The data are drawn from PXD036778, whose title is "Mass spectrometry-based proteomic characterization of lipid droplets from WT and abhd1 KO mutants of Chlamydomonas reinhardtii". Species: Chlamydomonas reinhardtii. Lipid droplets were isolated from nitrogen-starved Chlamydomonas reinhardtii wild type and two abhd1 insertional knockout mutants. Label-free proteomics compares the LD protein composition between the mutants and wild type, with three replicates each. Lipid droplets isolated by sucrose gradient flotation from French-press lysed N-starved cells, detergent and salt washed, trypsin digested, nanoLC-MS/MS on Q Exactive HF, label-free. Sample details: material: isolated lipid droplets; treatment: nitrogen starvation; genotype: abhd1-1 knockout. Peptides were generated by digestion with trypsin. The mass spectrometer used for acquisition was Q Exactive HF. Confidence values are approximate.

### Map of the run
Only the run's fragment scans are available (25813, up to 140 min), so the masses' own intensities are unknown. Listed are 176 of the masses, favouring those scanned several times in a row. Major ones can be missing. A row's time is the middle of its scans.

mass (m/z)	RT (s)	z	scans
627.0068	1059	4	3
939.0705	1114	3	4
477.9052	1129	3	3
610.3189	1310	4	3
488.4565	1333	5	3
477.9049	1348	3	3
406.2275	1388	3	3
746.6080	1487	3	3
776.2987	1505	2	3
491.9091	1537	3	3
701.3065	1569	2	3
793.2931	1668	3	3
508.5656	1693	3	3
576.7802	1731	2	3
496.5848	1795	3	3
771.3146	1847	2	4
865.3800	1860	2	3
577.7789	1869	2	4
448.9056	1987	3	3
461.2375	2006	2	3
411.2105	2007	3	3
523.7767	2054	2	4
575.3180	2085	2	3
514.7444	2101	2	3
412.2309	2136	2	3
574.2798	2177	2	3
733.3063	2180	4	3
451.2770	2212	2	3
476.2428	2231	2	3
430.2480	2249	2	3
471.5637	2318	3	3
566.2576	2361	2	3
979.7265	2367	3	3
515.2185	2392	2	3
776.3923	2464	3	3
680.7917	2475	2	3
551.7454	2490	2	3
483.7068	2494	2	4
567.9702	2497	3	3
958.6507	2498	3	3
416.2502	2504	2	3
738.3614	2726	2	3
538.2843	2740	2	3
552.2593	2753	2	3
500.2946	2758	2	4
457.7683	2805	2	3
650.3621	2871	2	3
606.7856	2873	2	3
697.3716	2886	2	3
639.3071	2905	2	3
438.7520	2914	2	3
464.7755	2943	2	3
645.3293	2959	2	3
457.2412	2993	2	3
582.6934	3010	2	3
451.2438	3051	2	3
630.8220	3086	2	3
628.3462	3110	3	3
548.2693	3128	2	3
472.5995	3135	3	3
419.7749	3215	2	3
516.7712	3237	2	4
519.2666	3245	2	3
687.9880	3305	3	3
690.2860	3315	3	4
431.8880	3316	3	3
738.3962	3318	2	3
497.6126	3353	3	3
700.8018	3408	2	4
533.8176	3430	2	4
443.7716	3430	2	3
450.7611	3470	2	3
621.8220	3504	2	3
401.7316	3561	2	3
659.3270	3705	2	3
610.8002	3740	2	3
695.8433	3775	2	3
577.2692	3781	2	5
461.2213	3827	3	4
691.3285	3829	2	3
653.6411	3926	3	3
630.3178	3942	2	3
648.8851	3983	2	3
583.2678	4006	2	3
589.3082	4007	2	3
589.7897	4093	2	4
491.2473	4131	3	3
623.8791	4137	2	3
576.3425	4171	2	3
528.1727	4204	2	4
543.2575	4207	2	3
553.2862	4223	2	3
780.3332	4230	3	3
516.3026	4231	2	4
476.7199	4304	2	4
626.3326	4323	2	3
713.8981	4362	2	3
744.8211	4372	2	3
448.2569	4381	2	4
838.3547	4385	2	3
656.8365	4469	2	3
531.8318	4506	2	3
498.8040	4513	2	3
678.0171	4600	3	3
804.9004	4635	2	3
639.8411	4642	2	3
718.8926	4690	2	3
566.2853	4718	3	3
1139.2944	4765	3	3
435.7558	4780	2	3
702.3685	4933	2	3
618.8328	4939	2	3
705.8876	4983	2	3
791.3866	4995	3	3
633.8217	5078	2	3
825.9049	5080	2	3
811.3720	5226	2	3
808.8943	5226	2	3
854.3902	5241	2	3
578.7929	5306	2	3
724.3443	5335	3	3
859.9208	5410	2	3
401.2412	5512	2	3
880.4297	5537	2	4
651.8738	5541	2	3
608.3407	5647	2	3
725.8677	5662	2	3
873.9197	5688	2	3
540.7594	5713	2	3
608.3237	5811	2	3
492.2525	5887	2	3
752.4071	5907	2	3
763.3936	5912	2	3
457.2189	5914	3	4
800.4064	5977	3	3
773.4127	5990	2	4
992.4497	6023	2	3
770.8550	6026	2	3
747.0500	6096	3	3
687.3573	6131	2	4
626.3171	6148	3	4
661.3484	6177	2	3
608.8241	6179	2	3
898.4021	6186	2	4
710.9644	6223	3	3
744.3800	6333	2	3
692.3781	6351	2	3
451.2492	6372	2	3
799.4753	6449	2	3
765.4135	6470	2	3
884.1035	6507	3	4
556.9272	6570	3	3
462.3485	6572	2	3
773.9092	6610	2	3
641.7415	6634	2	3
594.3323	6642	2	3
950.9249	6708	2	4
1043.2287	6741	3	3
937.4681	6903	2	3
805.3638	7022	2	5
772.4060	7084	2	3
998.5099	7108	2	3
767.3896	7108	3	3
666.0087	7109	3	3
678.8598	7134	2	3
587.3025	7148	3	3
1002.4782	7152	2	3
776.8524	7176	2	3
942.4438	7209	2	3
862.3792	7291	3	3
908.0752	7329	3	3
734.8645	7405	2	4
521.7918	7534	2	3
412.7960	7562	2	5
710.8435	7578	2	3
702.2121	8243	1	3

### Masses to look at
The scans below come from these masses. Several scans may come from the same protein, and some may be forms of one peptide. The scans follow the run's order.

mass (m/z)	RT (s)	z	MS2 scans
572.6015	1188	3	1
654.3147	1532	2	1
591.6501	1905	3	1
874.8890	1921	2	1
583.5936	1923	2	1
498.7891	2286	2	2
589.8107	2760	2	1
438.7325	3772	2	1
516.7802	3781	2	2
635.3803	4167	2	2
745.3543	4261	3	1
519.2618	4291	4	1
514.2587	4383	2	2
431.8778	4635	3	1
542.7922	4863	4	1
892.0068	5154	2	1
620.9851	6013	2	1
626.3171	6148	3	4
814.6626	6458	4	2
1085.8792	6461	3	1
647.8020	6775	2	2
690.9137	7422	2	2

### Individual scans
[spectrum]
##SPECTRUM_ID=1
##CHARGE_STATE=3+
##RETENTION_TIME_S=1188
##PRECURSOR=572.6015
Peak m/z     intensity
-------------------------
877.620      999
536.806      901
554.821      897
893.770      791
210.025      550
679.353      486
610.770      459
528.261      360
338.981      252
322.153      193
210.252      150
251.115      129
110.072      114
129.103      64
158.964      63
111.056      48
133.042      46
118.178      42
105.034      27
Identified fragments: none
Top candidate: unknown

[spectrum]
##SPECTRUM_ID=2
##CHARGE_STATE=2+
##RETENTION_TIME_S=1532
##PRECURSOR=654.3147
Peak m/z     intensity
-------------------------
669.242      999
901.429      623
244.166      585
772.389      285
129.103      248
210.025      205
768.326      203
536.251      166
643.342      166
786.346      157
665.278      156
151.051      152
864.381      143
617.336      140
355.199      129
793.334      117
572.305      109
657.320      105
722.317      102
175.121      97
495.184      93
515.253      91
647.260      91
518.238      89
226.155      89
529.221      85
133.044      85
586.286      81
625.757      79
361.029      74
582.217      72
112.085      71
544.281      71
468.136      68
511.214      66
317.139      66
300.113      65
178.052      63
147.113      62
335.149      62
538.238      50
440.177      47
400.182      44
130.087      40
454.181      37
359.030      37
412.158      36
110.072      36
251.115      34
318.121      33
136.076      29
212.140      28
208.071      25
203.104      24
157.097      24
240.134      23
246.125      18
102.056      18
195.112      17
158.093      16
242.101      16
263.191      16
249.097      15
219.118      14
Identified fragments: none
Top candidate: not identified

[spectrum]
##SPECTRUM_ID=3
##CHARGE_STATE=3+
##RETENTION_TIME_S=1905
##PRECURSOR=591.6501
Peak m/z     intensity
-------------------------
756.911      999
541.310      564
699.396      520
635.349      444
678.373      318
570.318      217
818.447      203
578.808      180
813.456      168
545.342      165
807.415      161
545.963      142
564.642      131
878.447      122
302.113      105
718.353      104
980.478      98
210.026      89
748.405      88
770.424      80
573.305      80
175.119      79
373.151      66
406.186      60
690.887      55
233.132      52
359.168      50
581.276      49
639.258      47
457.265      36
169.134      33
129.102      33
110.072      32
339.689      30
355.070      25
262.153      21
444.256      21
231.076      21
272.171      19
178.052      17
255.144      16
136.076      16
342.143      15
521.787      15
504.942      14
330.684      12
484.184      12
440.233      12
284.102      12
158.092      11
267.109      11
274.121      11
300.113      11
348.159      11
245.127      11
Identified fragments: {"y12++": 756.911, "y11++": 699.396, "y10++": 635.349, "precursor-CH4SO+++": 570.318, "y9++": 578.808, "y13++": 813.456, "y4+": 545.342, "y12-NH3++": 748.405, "y1+": 175.119, "y11-NH3++": 690.887, "a2+": 233.132, "y7++": 457.265, "y8++": 521.787, "y12+++": 504.942, "y5++": 330.684, "y1-NH3+": 158.092, "a3+": 348.159}
Top candidate: M(ox)LDKLNERPDLKER (prob. 0.99)

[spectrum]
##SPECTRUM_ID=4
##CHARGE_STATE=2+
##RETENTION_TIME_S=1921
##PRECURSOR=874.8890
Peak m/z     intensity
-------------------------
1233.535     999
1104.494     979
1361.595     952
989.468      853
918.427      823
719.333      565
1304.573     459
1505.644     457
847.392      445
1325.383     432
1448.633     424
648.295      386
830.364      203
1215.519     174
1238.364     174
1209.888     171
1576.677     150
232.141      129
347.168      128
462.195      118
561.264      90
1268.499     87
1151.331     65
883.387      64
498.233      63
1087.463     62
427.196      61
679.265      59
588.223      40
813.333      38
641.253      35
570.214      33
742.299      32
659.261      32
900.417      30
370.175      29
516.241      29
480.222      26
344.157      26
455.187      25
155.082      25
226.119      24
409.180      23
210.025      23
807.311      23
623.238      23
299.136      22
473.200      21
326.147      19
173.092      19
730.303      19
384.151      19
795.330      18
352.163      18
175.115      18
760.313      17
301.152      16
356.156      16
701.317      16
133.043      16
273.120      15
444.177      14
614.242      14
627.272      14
Identified fragments: {"y12+": 1233.535, "y11+": 1104.494, "y14+": 1361.595, "y10+": 989.468, "y9+": 918.427, "y7+": 719.333, "y13+": 1304.573, "y16+": 1505.644, "y8+": 847.392, "y15+": 1448.633, "y6+": 648.295, "y8-NH3+": 830.364, "y12-H2O+": 1215.519, "y17+": 1576.677, "y2+": 232.141, "y3+": 347.168, "y4+": 462.195, "y5+": 561.264, "b7-H2O+": 498.233, "y11-NH3+": 1087.463, "b6-H2O+": 427.196, "b10-H2O+": 813.333, "b9-H2O+": 742.299, "y9-H2O+": 900.417, "b5-H2O+": 370.175, "b7+": 516.241, "b2-H2O+": 155.082, "b3-H2O+": 226.119, "b2+": 173.092, "b9+": 760.313, "b4+": 301.152, "y7-H2O+": 701.317, "internal AGSG": 273.120, "b8-H2O+": 627.272}
Top candidate: ATAGSGAEDAAQASVDDGR (prob. 0.99)

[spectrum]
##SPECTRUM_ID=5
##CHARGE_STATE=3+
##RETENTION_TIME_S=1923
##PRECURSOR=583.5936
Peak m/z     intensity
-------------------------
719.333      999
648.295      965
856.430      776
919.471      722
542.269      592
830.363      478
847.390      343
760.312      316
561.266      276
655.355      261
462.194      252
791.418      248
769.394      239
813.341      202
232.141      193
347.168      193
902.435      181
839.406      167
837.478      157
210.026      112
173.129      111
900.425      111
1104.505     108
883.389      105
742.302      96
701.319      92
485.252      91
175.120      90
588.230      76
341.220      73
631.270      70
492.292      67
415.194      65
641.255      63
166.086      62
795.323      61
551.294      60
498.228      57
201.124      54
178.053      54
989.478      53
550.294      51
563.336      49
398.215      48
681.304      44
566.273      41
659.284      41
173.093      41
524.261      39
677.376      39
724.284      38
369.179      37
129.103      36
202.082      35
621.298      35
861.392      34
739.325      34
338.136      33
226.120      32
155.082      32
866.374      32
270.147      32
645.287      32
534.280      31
Same neutral mass as scan 4, at another charge and at about the same time. The peaks in common include scan 4's y3+, y4+, y5+, y6+, y7+, y8+, y10+ and y11+.
Identified fragments: {"y7+": 719.333, "y6+": 648.295, "y8-NH3+": 830.363, "y8+": 847.390, "b9+": 760.312, "y5+": 561.266, "y4+": 462.194, "b10-H2O+": 813.341, "y2+": 232.141, "y3+": 347.168, "y9-H2O+": 900.425, "y11+": 1104.505, "b9-H2O+": 742.302, "y7-H2O+": 701.319, "y1+": 175.120, "y6-NH3+": 631.270, "y8-H2O++": 415.194, "b7-H2O+": 498.228, "y10+": 989.478, "y14++": 681.304, "b2+": 173.093, "internal GSG": 202.082, "b3-H2O+": 226.120, "b2-H2O+": 155.082, "b8+": 645.287}
Top candidate: ATAGSGAEDAAQASVDDGR (prob. 0.99)

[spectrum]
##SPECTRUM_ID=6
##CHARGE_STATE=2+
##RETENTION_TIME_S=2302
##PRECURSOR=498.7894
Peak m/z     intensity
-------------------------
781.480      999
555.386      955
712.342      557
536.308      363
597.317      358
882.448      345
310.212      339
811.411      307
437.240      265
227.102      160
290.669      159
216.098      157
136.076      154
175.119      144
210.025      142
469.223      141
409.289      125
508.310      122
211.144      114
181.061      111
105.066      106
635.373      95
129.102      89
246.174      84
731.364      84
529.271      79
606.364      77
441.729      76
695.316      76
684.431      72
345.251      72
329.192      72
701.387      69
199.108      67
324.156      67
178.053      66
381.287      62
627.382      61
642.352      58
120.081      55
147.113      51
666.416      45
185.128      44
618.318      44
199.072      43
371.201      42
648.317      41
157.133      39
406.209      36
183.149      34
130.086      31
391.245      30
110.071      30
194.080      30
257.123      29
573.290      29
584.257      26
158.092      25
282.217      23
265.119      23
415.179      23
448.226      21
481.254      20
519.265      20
Identified fragments: none
Top candidate: no reliable match

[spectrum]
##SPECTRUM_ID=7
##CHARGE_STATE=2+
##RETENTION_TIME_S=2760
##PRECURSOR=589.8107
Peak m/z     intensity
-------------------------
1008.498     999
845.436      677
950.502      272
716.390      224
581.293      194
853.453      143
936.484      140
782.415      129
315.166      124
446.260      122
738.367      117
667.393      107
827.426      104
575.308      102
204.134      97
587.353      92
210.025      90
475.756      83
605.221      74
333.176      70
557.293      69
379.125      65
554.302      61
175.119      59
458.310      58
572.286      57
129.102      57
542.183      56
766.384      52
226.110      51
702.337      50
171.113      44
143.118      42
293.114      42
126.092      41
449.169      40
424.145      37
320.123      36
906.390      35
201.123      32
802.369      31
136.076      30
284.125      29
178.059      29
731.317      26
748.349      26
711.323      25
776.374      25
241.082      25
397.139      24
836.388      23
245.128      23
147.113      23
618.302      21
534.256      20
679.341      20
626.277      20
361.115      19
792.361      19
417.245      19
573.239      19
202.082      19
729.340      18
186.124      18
Identified fragments: {"y8+": 950.502, "precursor-NH3++": 581.293, "y7+": 853.453, "y6+": 782.415, "y5+": 667.393, "y8++": 475.756, "y4+": 554.302, "y1+": 175.119, "a2+": 201.123, "internal PAD": 284.125, "y3+": 417.245}
Top candidate: EVPADLHIER (prob. 0.99)

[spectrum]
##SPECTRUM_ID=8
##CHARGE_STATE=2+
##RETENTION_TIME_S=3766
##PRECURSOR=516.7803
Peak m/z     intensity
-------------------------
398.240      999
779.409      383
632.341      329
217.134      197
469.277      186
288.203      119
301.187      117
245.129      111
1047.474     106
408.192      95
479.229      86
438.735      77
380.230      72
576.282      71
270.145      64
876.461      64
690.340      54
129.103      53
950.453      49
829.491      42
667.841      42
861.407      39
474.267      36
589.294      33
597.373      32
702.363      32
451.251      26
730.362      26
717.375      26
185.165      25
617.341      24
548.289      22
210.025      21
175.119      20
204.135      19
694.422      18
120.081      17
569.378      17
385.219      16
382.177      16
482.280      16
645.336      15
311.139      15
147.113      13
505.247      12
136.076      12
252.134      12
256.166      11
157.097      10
Identified fragments: {"y4+": 398.240, "y7+": 779.409, "y6+": 632.341, "internal PF-CO": 217.134, "y5+": 469.277, "y3+": 301.187, "internal PF": 245.129, "internal PFY": 408.192, "internal PFYA": 479.229, "y8++": 438.735, "y4-H2O+": 380.230, "internal PFYAP": 576.282, "y8+": 876.461, "a2+": 129.103, "y2+": 204.135, "immonium F": 120.081, "internal FYA": 382.177, "internal FY": 311.139, "y1+": 147.113, "immonium Y": 136.076, "internal PPG": 252.134, "b2+": 157.097}
Top candidate: GVPFYAPPGK (prob. 0.99)
Probable co-eluting peptide: LVVREPYTDADLR [z=3] - y1+ 175.119, y2+ 288.203, y4+ 474.267, y5+ 589.294, b5+ 597.373, y6+ 690.340, b6+ 694.422, y8+ 950.453

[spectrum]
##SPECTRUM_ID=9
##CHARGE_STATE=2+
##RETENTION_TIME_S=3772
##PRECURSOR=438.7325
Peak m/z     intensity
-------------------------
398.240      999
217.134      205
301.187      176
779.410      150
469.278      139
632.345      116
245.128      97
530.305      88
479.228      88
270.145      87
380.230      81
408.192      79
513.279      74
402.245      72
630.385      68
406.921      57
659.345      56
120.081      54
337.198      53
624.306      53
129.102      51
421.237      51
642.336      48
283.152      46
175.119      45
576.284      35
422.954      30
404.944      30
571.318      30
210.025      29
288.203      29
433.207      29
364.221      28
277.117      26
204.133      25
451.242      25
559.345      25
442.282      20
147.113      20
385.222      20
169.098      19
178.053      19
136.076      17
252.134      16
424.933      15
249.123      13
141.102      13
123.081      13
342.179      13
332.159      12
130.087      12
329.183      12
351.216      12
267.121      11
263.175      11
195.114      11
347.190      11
Against scan 8, the neutral mass is about 156.10 Da lighter. Shared peaks include scan 8's y1+, y2+, y3+, y4+, y5+, y6+ and y7+.
Identified fragments: {"y4+": 398.240, "a2+": 217.134, "y3+": 301.187, "y7+": 779.410, "y5+": 469.278, "y6+": 632.345, "b2+": 245.128, "b4+": 479.228, "y4-H2O+": 380.230, "b3+": 408.192, "immonium F": 120.081, "y1-H2O+": 129.102, "b5+": 576.284, "y2+": 204.133, "y1+": 147.113, "internal AP": 169.098, "immonium Y": 136.076, "internal PPG": 252.134, "internal AP-CO": 141.102, "internal YAP": 332.159, "y1-NH3+": 130.087, "internal PP": 195.114}
Top candidate: PFYAPPGK (prob. 0.99)

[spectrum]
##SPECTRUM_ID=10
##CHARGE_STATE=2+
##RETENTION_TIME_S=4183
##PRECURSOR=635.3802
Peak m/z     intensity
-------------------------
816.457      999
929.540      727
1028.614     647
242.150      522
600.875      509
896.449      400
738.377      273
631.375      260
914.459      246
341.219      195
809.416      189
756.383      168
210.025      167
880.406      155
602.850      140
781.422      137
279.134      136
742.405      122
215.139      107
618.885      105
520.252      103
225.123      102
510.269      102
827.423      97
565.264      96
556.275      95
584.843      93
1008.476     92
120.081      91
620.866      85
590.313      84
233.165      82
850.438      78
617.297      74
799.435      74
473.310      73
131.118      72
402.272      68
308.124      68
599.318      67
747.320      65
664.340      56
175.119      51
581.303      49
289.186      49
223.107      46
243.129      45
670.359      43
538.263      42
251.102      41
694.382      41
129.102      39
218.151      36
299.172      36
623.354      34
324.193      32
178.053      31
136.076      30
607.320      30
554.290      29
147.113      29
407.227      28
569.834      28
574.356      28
Identified fragments: {"y9+": 816.457, "y10+": 929.540, "y11+": 1028.614, "b2+": 242.150, "y7+": 631.375, "b3+": 341.219, "y8-NH3+": 742.405, "b2-NH3+": 225.123, "y9-NH3+": 799.435, "y5+": 473.310, "y4+": 402.272, "y3+": 289.186, "y1-H2O+": 129.102, "y2+": 218.151, "internal LGQ": 299.172, "b3-NH3+": 324.193, "y1+": 147.113, "y12-H2O++": 569.834, "y6+": 574.356}
Top candidate: LQVLGQGTALAAK (prob. 0.99)

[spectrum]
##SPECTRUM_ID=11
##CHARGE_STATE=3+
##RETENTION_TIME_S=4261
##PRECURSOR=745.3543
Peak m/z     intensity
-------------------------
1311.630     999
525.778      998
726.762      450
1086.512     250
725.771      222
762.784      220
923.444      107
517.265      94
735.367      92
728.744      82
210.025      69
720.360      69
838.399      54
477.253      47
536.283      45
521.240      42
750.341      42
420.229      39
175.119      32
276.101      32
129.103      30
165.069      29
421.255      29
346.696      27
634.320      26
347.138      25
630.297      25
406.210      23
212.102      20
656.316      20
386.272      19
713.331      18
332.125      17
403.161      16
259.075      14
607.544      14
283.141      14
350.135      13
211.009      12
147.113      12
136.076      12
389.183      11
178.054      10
Identified fragments: {"y11+": 1311.630, "y9+": 1086.512, "b8+": 923.444, "y6+": 735.367, "y12++": 720.360, "y4+": 521.240, "b13++": 750.341, "b2+": 276.101, "y1-H2O+": 129.103, "y5+": 634.320, "b3+": 347.138, "y3+": 406.210, "b2-CH4SO+": 212.102, "b11++": 656.316, "internal DSF-H2O": 332.125, "b2-NH3+": 259.075, "b3-CH4SO+": 283.141, "internal DSF": 350.135, "y1+": 147.113, "immonium Y": 136.076, "y3-NH3+": 389.183}
Top candidate: M(ox)QADSFVKPQYSTTIDC(cam)VK (prob. 0.99)

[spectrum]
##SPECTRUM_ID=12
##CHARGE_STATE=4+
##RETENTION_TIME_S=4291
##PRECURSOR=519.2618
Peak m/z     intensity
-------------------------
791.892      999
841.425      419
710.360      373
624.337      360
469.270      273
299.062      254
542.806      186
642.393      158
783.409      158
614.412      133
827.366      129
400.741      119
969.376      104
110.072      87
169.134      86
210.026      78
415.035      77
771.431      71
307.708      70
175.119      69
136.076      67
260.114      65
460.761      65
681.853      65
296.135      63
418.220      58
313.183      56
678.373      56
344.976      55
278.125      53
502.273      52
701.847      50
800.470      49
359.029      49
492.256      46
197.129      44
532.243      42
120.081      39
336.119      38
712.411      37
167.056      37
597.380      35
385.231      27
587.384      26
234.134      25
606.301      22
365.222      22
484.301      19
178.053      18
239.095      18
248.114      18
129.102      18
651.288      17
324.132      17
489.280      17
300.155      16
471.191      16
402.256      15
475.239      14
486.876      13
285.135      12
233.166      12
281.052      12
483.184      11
Identified fragments: {"y13++": 791.892, "y14++": 841.425, "y12++": 710.360, "y10++": 624.337, "y8++": 469.270, "y9++": 542.806, "y5+": 614.412, "b8+": 827.366, "y7++": 400.741, "immonium H": 110.072, "internal PV-CO": 169.134, "y5++": 307.708, "y1+": 175.119, "immonium Y": 136.076, "y8-NH3++": 460.761, "y11++": 681.853, "b3+": 296.135, "y8+++": 313.183, "b3-H2O+": 278.125, "y12-NH3++": 701.847, "y7+": 800.470, "b5+": 492.256, "internal PV": 197.129, "internal PVYGD": 532.243, "immonium F": 120.081, "internal YGD": 336.119, "y6-NH3+": 712.411, "y5-NH3+": 597.380, "y3-NH3+": 385.231, "y6++": 365.222, "y4-NH3+": 484.301, "internal HAD": 324.132, "internal ADL": 300.155, "y3+": 402.256, "internal FH": 285.135}
Top candidate: ASHPVYGDYFHADLVARR (prob. 0.99)

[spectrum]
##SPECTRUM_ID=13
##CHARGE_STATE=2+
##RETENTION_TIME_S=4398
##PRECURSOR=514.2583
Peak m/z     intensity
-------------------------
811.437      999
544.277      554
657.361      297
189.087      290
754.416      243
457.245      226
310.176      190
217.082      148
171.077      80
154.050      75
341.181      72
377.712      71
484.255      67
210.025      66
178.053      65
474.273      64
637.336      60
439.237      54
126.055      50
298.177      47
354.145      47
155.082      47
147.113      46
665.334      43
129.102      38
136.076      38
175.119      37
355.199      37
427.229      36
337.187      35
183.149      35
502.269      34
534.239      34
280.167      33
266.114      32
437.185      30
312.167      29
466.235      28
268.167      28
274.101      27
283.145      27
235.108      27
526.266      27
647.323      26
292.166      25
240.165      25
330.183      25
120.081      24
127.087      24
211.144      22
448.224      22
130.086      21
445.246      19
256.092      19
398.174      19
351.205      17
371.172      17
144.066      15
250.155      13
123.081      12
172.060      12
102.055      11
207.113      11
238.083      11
Identified fragments: {"y7+": 811.437, "y4+": 544.277, "y5+": 657.361, "a2+": 189.087, "y6+": 754.416, "y3+": 457.245, "y2+": 310.176, "b2+": 217.082, "y6++": 377.712, "y3-H2O+": 439.237, "internal PLS": 298.177, "internal GP": 155.082, "y1+": 147.113, "y1-H2O+": 129.102, "immonium Y": 136.076, "internal GPLS": 355.199, "internal PL-CO": 183.149, "internal PLS-H2O": 280.167, "b5-H2O+": 466.235, "internal GPL": 268.167, "b3+": 274.101, "internal SF": 235.108, "y4-H2O+": 526.266, "y2-H2O+": 292.166, "immonium F": 120.081, "internal GP-CO": 127.087, "internal PL": 211.144, "y1-NH3+": 130.086, "internal PLSF": 445.246, "b3-H2O+": 256.092, "internal SFY": 398.174, "immonium E": 102.055, "internal SF-CO": 207.113}
Top candidate: SEGPLSFYK (prob. 0.99)

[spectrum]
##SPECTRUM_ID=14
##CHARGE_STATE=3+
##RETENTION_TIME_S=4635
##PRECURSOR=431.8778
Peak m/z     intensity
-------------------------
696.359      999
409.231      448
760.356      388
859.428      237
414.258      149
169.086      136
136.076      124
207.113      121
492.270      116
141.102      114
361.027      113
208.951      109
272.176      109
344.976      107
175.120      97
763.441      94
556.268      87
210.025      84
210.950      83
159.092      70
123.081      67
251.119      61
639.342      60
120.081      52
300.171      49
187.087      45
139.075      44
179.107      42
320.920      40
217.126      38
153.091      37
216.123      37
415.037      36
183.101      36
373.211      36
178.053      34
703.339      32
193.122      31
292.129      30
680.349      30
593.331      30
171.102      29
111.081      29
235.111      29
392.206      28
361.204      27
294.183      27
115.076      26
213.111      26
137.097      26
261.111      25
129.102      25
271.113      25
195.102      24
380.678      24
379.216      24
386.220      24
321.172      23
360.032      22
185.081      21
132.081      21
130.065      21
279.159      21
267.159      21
Identified fragments: {"y6-CH4SO+": 696.359, "y3+": 409.231, "y6+": 760.356, "y7-CH4SO+": 859.428, "immonium Y": 136.076, "y4-CH4SO+": 492.270, "a2+": 272.176, "y1+": 175.120, "y4+": 556.268, "immonium W": 159.092, "y5-CH4SO+": 639.342, "immonium F": 120.081, "b2+": 300.171, "y5+": 703.339, "internal AYG": 292.129, "y3-NH3+": 392.206, "y6++": 380.678}
Top candidate: LWAYGFM(ox)PHR (prob. 0.99)

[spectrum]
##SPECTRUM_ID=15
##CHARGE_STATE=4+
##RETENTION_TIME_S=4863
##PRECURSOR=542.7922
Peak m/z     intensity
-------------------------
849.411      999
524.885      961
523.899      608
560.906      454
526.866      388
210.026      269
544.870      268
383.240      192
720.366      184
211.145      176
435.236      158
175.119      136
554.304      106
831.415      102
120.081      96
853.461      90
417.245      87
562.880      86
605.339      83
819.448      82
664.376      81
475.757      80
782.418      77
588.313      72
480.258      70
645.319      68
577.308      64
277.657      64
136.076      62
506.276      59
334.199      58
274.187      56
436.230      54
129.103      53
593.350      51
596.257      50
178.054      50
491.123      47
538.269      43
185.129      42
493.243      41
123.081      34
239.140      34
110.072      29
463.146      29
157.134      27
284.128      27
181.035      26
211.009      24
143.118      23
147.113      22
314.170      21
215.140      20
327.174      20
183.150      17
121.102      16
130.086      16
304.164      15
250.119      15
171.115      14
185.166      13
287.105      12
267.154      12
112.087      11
Against scan 7, the neutral mass is about 989.53 Da heavier. Shared peaks include that scan's y1+, y3+, y4+, y6+, y7+ and y8++.
Identified fragments: {"y1+": 175.119, "y4+": 554.304, "immonium F": 120.081, "y7+": 853.461, "y3+": 417.245, "y8++": 475.757, "y6+": 782.418, "y4++": 277.657, "y5++": 334.199, "immonium H": 110.072, "y2+": 304.164, "immonium R-NH3": 112.087}
Top candidate: QTFLDRTKEVPADLHIER (prob. 0.90)

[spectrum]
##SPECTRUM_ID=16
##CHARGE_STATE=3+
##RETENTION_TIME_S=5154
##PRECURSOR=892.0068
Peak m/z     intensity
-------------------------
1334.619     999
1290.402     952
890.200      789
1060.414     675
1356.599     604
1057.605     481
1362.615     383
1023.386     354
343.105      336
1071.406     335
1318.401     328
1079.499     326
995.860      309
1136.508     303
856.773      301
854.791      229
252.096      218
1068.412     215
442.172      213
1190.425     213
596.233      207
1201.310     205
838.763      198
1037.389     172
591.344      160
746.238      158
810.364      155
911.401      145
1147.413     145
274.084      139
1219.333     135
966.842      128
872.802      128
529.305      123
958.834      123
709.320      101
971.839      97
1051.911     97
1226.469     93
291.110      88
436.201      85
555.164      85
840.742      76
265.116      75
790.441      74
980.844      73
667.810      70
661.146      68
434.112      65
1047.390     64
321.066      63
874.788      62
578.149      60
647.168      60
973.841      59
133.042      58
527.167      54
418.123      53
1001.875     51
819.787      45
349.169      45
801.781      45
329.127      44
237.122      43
Identified fragments: none
Top candidate: unidentified

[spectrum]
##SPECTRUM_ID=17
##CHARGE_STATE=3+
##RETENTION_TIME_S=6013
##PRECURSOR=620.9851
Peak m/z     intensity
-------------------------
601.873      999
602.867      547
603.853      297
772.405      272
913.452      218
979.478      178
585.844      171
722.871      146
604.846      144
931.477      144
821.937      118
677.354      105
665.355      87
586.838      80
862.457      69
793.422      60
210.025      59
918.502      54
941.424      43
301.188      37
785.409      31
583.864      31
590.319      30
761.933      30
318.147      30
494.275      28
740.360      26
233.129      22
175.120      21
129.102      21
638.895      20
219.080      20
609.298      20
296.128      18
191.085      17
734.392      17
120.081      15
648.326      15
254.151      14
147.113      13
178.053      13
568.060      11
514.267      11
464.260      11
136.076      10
Identified fragments: {"y13++": 772.405, "b8-NH3+": 913.452, "y12++": 722.871, "y8+": 931.477, "y14++": 821.937, "y11++": 665.355, "b3+": 318.147, "y1+": 175.120, "b2+": 219.080, "a2+": 191.085, "immonium F": 120.081, "b3-CH4SO+": 254.151, "b9++": 514.267, "y4+": 464.260}
Top candidate: M(ox)AVVDLERPPAW(ox)FAAR (prob. 0.75)

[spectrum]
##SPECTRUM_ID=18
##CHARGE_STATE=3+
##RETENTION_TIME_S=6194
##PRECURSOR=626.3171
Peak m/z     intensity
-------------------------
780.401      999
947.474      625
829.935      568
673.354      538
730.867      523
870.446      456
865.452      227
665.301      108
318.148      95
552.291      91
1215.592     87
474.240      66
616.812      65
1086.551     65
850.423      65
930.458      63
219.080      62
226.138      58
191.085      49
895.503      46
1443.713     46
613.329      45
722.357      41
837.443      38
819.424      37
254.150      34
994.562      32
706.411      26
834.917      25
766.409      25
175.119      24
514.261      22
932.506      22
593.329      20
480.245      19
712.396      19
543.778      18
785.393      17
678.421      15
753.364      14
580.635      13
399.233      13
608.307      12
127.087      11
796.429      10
Identified fragments: {"y13++": 780.401, "y8+": 947.474, "y14++": 829.935, "y11++": 673.354, "y12++": 730.867, "y15++": 865.452, "y5-NH3+": 665.301, "b3+": 318.148, "y9++": 552.291, "y10-NH3+": 1215.592, "y8++": 474.240, "y10++": 616.812, "y9-NH3+": 1086.551, "y7+": 850.423, "b2+": 219.080, "a2+": 191.085, "y12-NH3+": 1443.713, "y12-NH3++": 722.357, "b3-CH4SO+": 254.150, "y1+": 175.119, "b9++": 514.261, "y9-NH3++": 543.778, "y6+": 753.364, "internal LER": 399.233}
Top candidate: M(ox)AVVDLERPPAW(diox)FAAR (prob. 0.85)

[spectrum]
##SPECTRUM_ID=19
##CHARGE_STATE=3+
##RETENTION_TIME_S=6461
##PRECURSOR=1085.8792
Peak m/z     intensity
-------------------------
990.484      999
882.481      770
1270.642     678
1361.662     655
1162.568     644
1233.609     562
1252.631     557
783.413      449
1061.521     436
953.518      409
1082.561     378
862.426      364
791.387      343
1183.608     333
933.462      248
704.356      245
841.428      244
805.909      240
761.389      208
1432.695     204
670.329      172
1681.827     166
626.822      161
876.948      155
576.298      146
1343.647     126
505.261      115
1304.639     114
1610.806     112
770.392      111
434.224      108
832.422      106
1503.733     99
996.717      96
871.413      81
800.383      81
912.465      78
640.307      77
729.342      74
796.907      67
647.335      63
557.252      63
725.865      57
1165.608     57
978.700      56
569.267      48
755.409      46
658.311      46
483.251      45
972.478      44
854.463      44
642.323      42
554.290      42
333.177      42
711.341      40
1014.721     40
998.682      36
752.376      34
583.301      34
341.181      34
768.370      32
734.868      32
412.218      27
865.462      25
Identified fragments: {"y12+": 990.484, "b7+": 882.481, "b11+": 1270.642, "y17+": 1361.662, "y14+": 1162.568, "y15+": 1233.609, "b11-H2O+": 1252.631, "b6+": 783.413, "y13+": 1061.521, "b8+": 953.518, "b9+": 1082.561, "y10+": 862.426, "y9+": 791.387, "b10+": 1183.608, "y11+": 933.462, "y8+": 704.356, "b16++": 841.428, "b15++": 805.909, "b14-H2O++": 761.389, "y18+": 1432.695, "b5+": 670.329, "b11-H2O++": 626.822, "b17++": 876.948, "y6+": 576.298, "y17-H2O+": 1343.647, "y5+": 505.261, "y16+": 1304.639, "b15+": 1610.806, "b14++": 770.392, "y4+": 434.224, "b16-H2O++": 832.422, "y19+": 1503.733, "b18++": 912.465, "b15-H2O++": 796.907, "y7+": 647.335, "b13-H2O++": 725.865, "b10-H2O+": 1165.608, "y12-H2O+": 972.478, "y3+": 333.177, "y19++": 752.376, "b10-H2O++": 583.301, "internal PTAA": 341.181, "b13++": 734.868, "internal PTAAA": 412.218, "b7-NH3+": 865.462}
Top candidate: HYQQLLVAETSPTAAAAAAGAATAGAASGAAATGEK (prob. 0.99)

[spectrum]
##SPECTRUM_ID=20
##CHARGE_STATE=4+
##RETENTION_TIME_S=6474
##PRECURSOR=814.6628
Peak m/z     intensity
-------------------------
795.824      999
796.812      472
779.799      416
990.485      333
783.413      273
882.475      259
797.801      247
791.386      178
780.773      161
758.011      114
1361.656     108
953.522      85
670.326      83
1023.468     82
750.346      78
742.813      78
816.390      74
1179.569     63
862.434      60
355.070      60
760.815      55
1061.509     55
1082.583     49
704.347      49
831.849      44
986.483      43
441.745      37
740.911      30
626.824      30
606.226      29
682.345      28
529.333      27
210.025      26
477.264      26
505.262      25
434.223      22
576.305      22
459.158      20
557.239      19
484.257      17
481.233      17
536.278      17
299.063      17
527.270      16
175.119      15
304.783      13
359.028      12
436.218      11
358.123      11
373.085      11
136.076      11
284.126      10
Same neutral mass as scan 19, in a different charge state and at about the same time. Recurring here: scan 19's y5+, y6+, y8+, y9+, y10+, y12+, y13+ and y17+.
Identified fragments: {"y12+": 990.485, "b6+": 783.413, "b7+": 882.475, "y9+": 791.386, "y17+": 1361.656, "b8+": 953.522, "b5+": 670.326, "y10+": 862.434, "y13+": 1061.509, "b9+": 1082.583, "y8+": 704.347, "b7++": 441.745, "b11-H2O++": 626.824, "b8++": 477.264, "y5+": 505.262, "y4+": 434.223, "y6+": 576.305, "b4+": 557.239, "immonium Y": 136.076}
Top candidate: HYQQLLVAETSPTAAAAAAGAATAGAASGAAATGEK (prob. 0.90)

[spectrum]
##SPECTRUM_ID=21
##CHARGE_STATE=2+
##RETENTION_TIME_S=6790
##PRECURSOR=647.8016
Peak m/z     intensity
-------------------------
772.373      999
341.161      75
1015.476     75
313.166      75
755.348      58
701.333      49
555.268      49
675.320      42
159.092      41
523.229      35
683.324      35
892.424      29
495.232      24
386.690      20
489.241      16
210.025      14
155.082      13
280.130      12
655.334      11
Identified fragments: {"y6+": 772.373, "internal PGW": 341.161, "y8+": 1015.476, "y6-NH3+": 755.348, "internal PWRD": 555.268, "y5+": 675.320, "immonium W": 159.092, "b5+": 523.229, "internal PWRDQ": 683.324, "a5+": 495.232, "y6++": 386.690, "y4+": 489.241, "a2+": 155.082, "b3+": 280.130}
Top candidate: (pyro)-QAPGWPWRDQA (prob. 0.90)

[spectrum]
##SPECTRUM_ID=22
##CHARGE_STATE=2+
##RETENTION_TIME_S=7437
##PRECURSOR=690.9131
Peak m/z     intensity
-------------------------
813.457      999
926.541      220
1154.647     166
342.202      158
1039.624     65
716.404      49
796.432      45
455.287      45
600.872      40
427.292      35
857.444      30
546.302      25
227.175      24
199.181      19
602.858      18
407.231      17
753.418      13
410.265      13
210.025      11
Identified fragments: {"y9+": 813.457, "y10+": 926.541, "y12+": 1154.647, "b3+": 342.202, "y11+": 1039.624, "y8+": 716.404, "y9-NH3+": 796.432, "b4+": 455.287, "a4+": 427.292, "y6+": 546.302, "b2+": 227.175, "a2+": 199.181, "y9++": 407.231}
Top candidate: ILDILPGISGGVAR (prob. 0.90)

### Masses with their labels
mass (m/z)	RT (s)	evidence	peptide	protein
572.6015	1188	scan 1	unknown	-
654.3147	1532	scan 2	unknown	-
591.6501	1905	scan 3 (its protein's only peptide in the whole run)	M(ox)LDKLNERPDLKER	Uncharacterized protein (A8J843) (rests on one peptide)
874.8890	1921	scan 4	ATAGSGAEDAAQASVDDGR	DUF1214 domain-containing protein (A0A2K3E602)
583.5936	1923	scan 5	ATAGSGAEDAAQASVDDGR	DUF1214 domain-containing protein (A0A2K3E602)
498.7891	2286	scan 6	unknown	-
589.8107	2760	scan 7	EVPADLHIER	DUF1214 domain-containing protein (A0A2K3E602)
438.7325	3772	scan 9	PFYAPPGK	DUF1365-domain-containing protein (A0A2K3DN87)
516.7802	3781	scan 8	GVPFYAPPGK	DUF1365-domain-containing protein (A0A2K3DN87)
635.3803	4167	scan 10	LQVLGQGTALAAK	Uncharacterized protein (A8IT08)
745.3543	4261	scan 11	M(ox)QADSFVKPQYSTTIDC(cam)VK	a variant or close relative of Uncharacterized protein (A8IT08)
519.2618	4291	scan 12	ASHPVYGDYFHADLVARR	DUF1365-domain-containing protein (A0A2K3DN87)
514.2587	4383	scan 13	SEGPLSFYK	Uncharacterized protein (A8IT08)
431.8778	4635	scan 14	LWAYGFM(ox)PHR	DUF1365-domain-containing protein (A0A2K3DN87)
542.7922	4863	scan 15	QTFLDRTKEVPADLHIER	DUF1214 domain-containing protein (A0A2K3E602)
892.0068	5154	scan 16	unknown	-
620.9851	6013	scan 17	M(ox)AVVDLERPPAW(ox)FAAR (uncertain)	DUF1365-domain-containing protein (A0A2K3DN87), if the peptide is right
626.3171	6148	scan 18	M(ox)AVVDLERPPAW(diox)FAAR	DUF1365-domain-containing protein (A0A2K3DN87)
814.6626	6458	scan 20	HYQQLLVAETSPTAAAAAAGAATAGAASGAAATGEK	DUF1365-domain-containing protein (A0A2K3DN87)
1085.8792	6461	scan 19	HYQQLLVAETSPTAAAAAAGAATAGAASGAAATGEK	DUF1365-domain-containing protein (A0A2K3DN87)
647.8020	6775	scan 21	(pyro)-QAPGWPWRDQA	DUF1365-domain-containing protein (A0A2K3DN87)
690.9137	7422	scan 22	ILDILPGISGGVAR	Uncharacterized protein (A8IT08)

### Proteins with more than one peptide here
- Scans 4, 5, 7 and 15: 3 peptides of DUF1214 domain-containing protein (CHLRE_01g018450v5, A0A2K3E602). These scans cover residues 3-21 and 193-210 of its 443 residues.
- Scans 8, 9, 12, 14, 18, 19, 20 and 21: 7 peptides of DUF1365-domain-containing protein (CHLRE_06g269300v5, A0A2K3DN87). These scans cover residues 1-16, 147-164, 205-214, 230-275 and 349-359 of its 359 residues. Scan 17 may belong here too.
- Scans 10, 11, 13 and 22: 4 peptides of Uncharacterized protein (CHLRE_04g223300v5, A8IT08) or of its close relatives.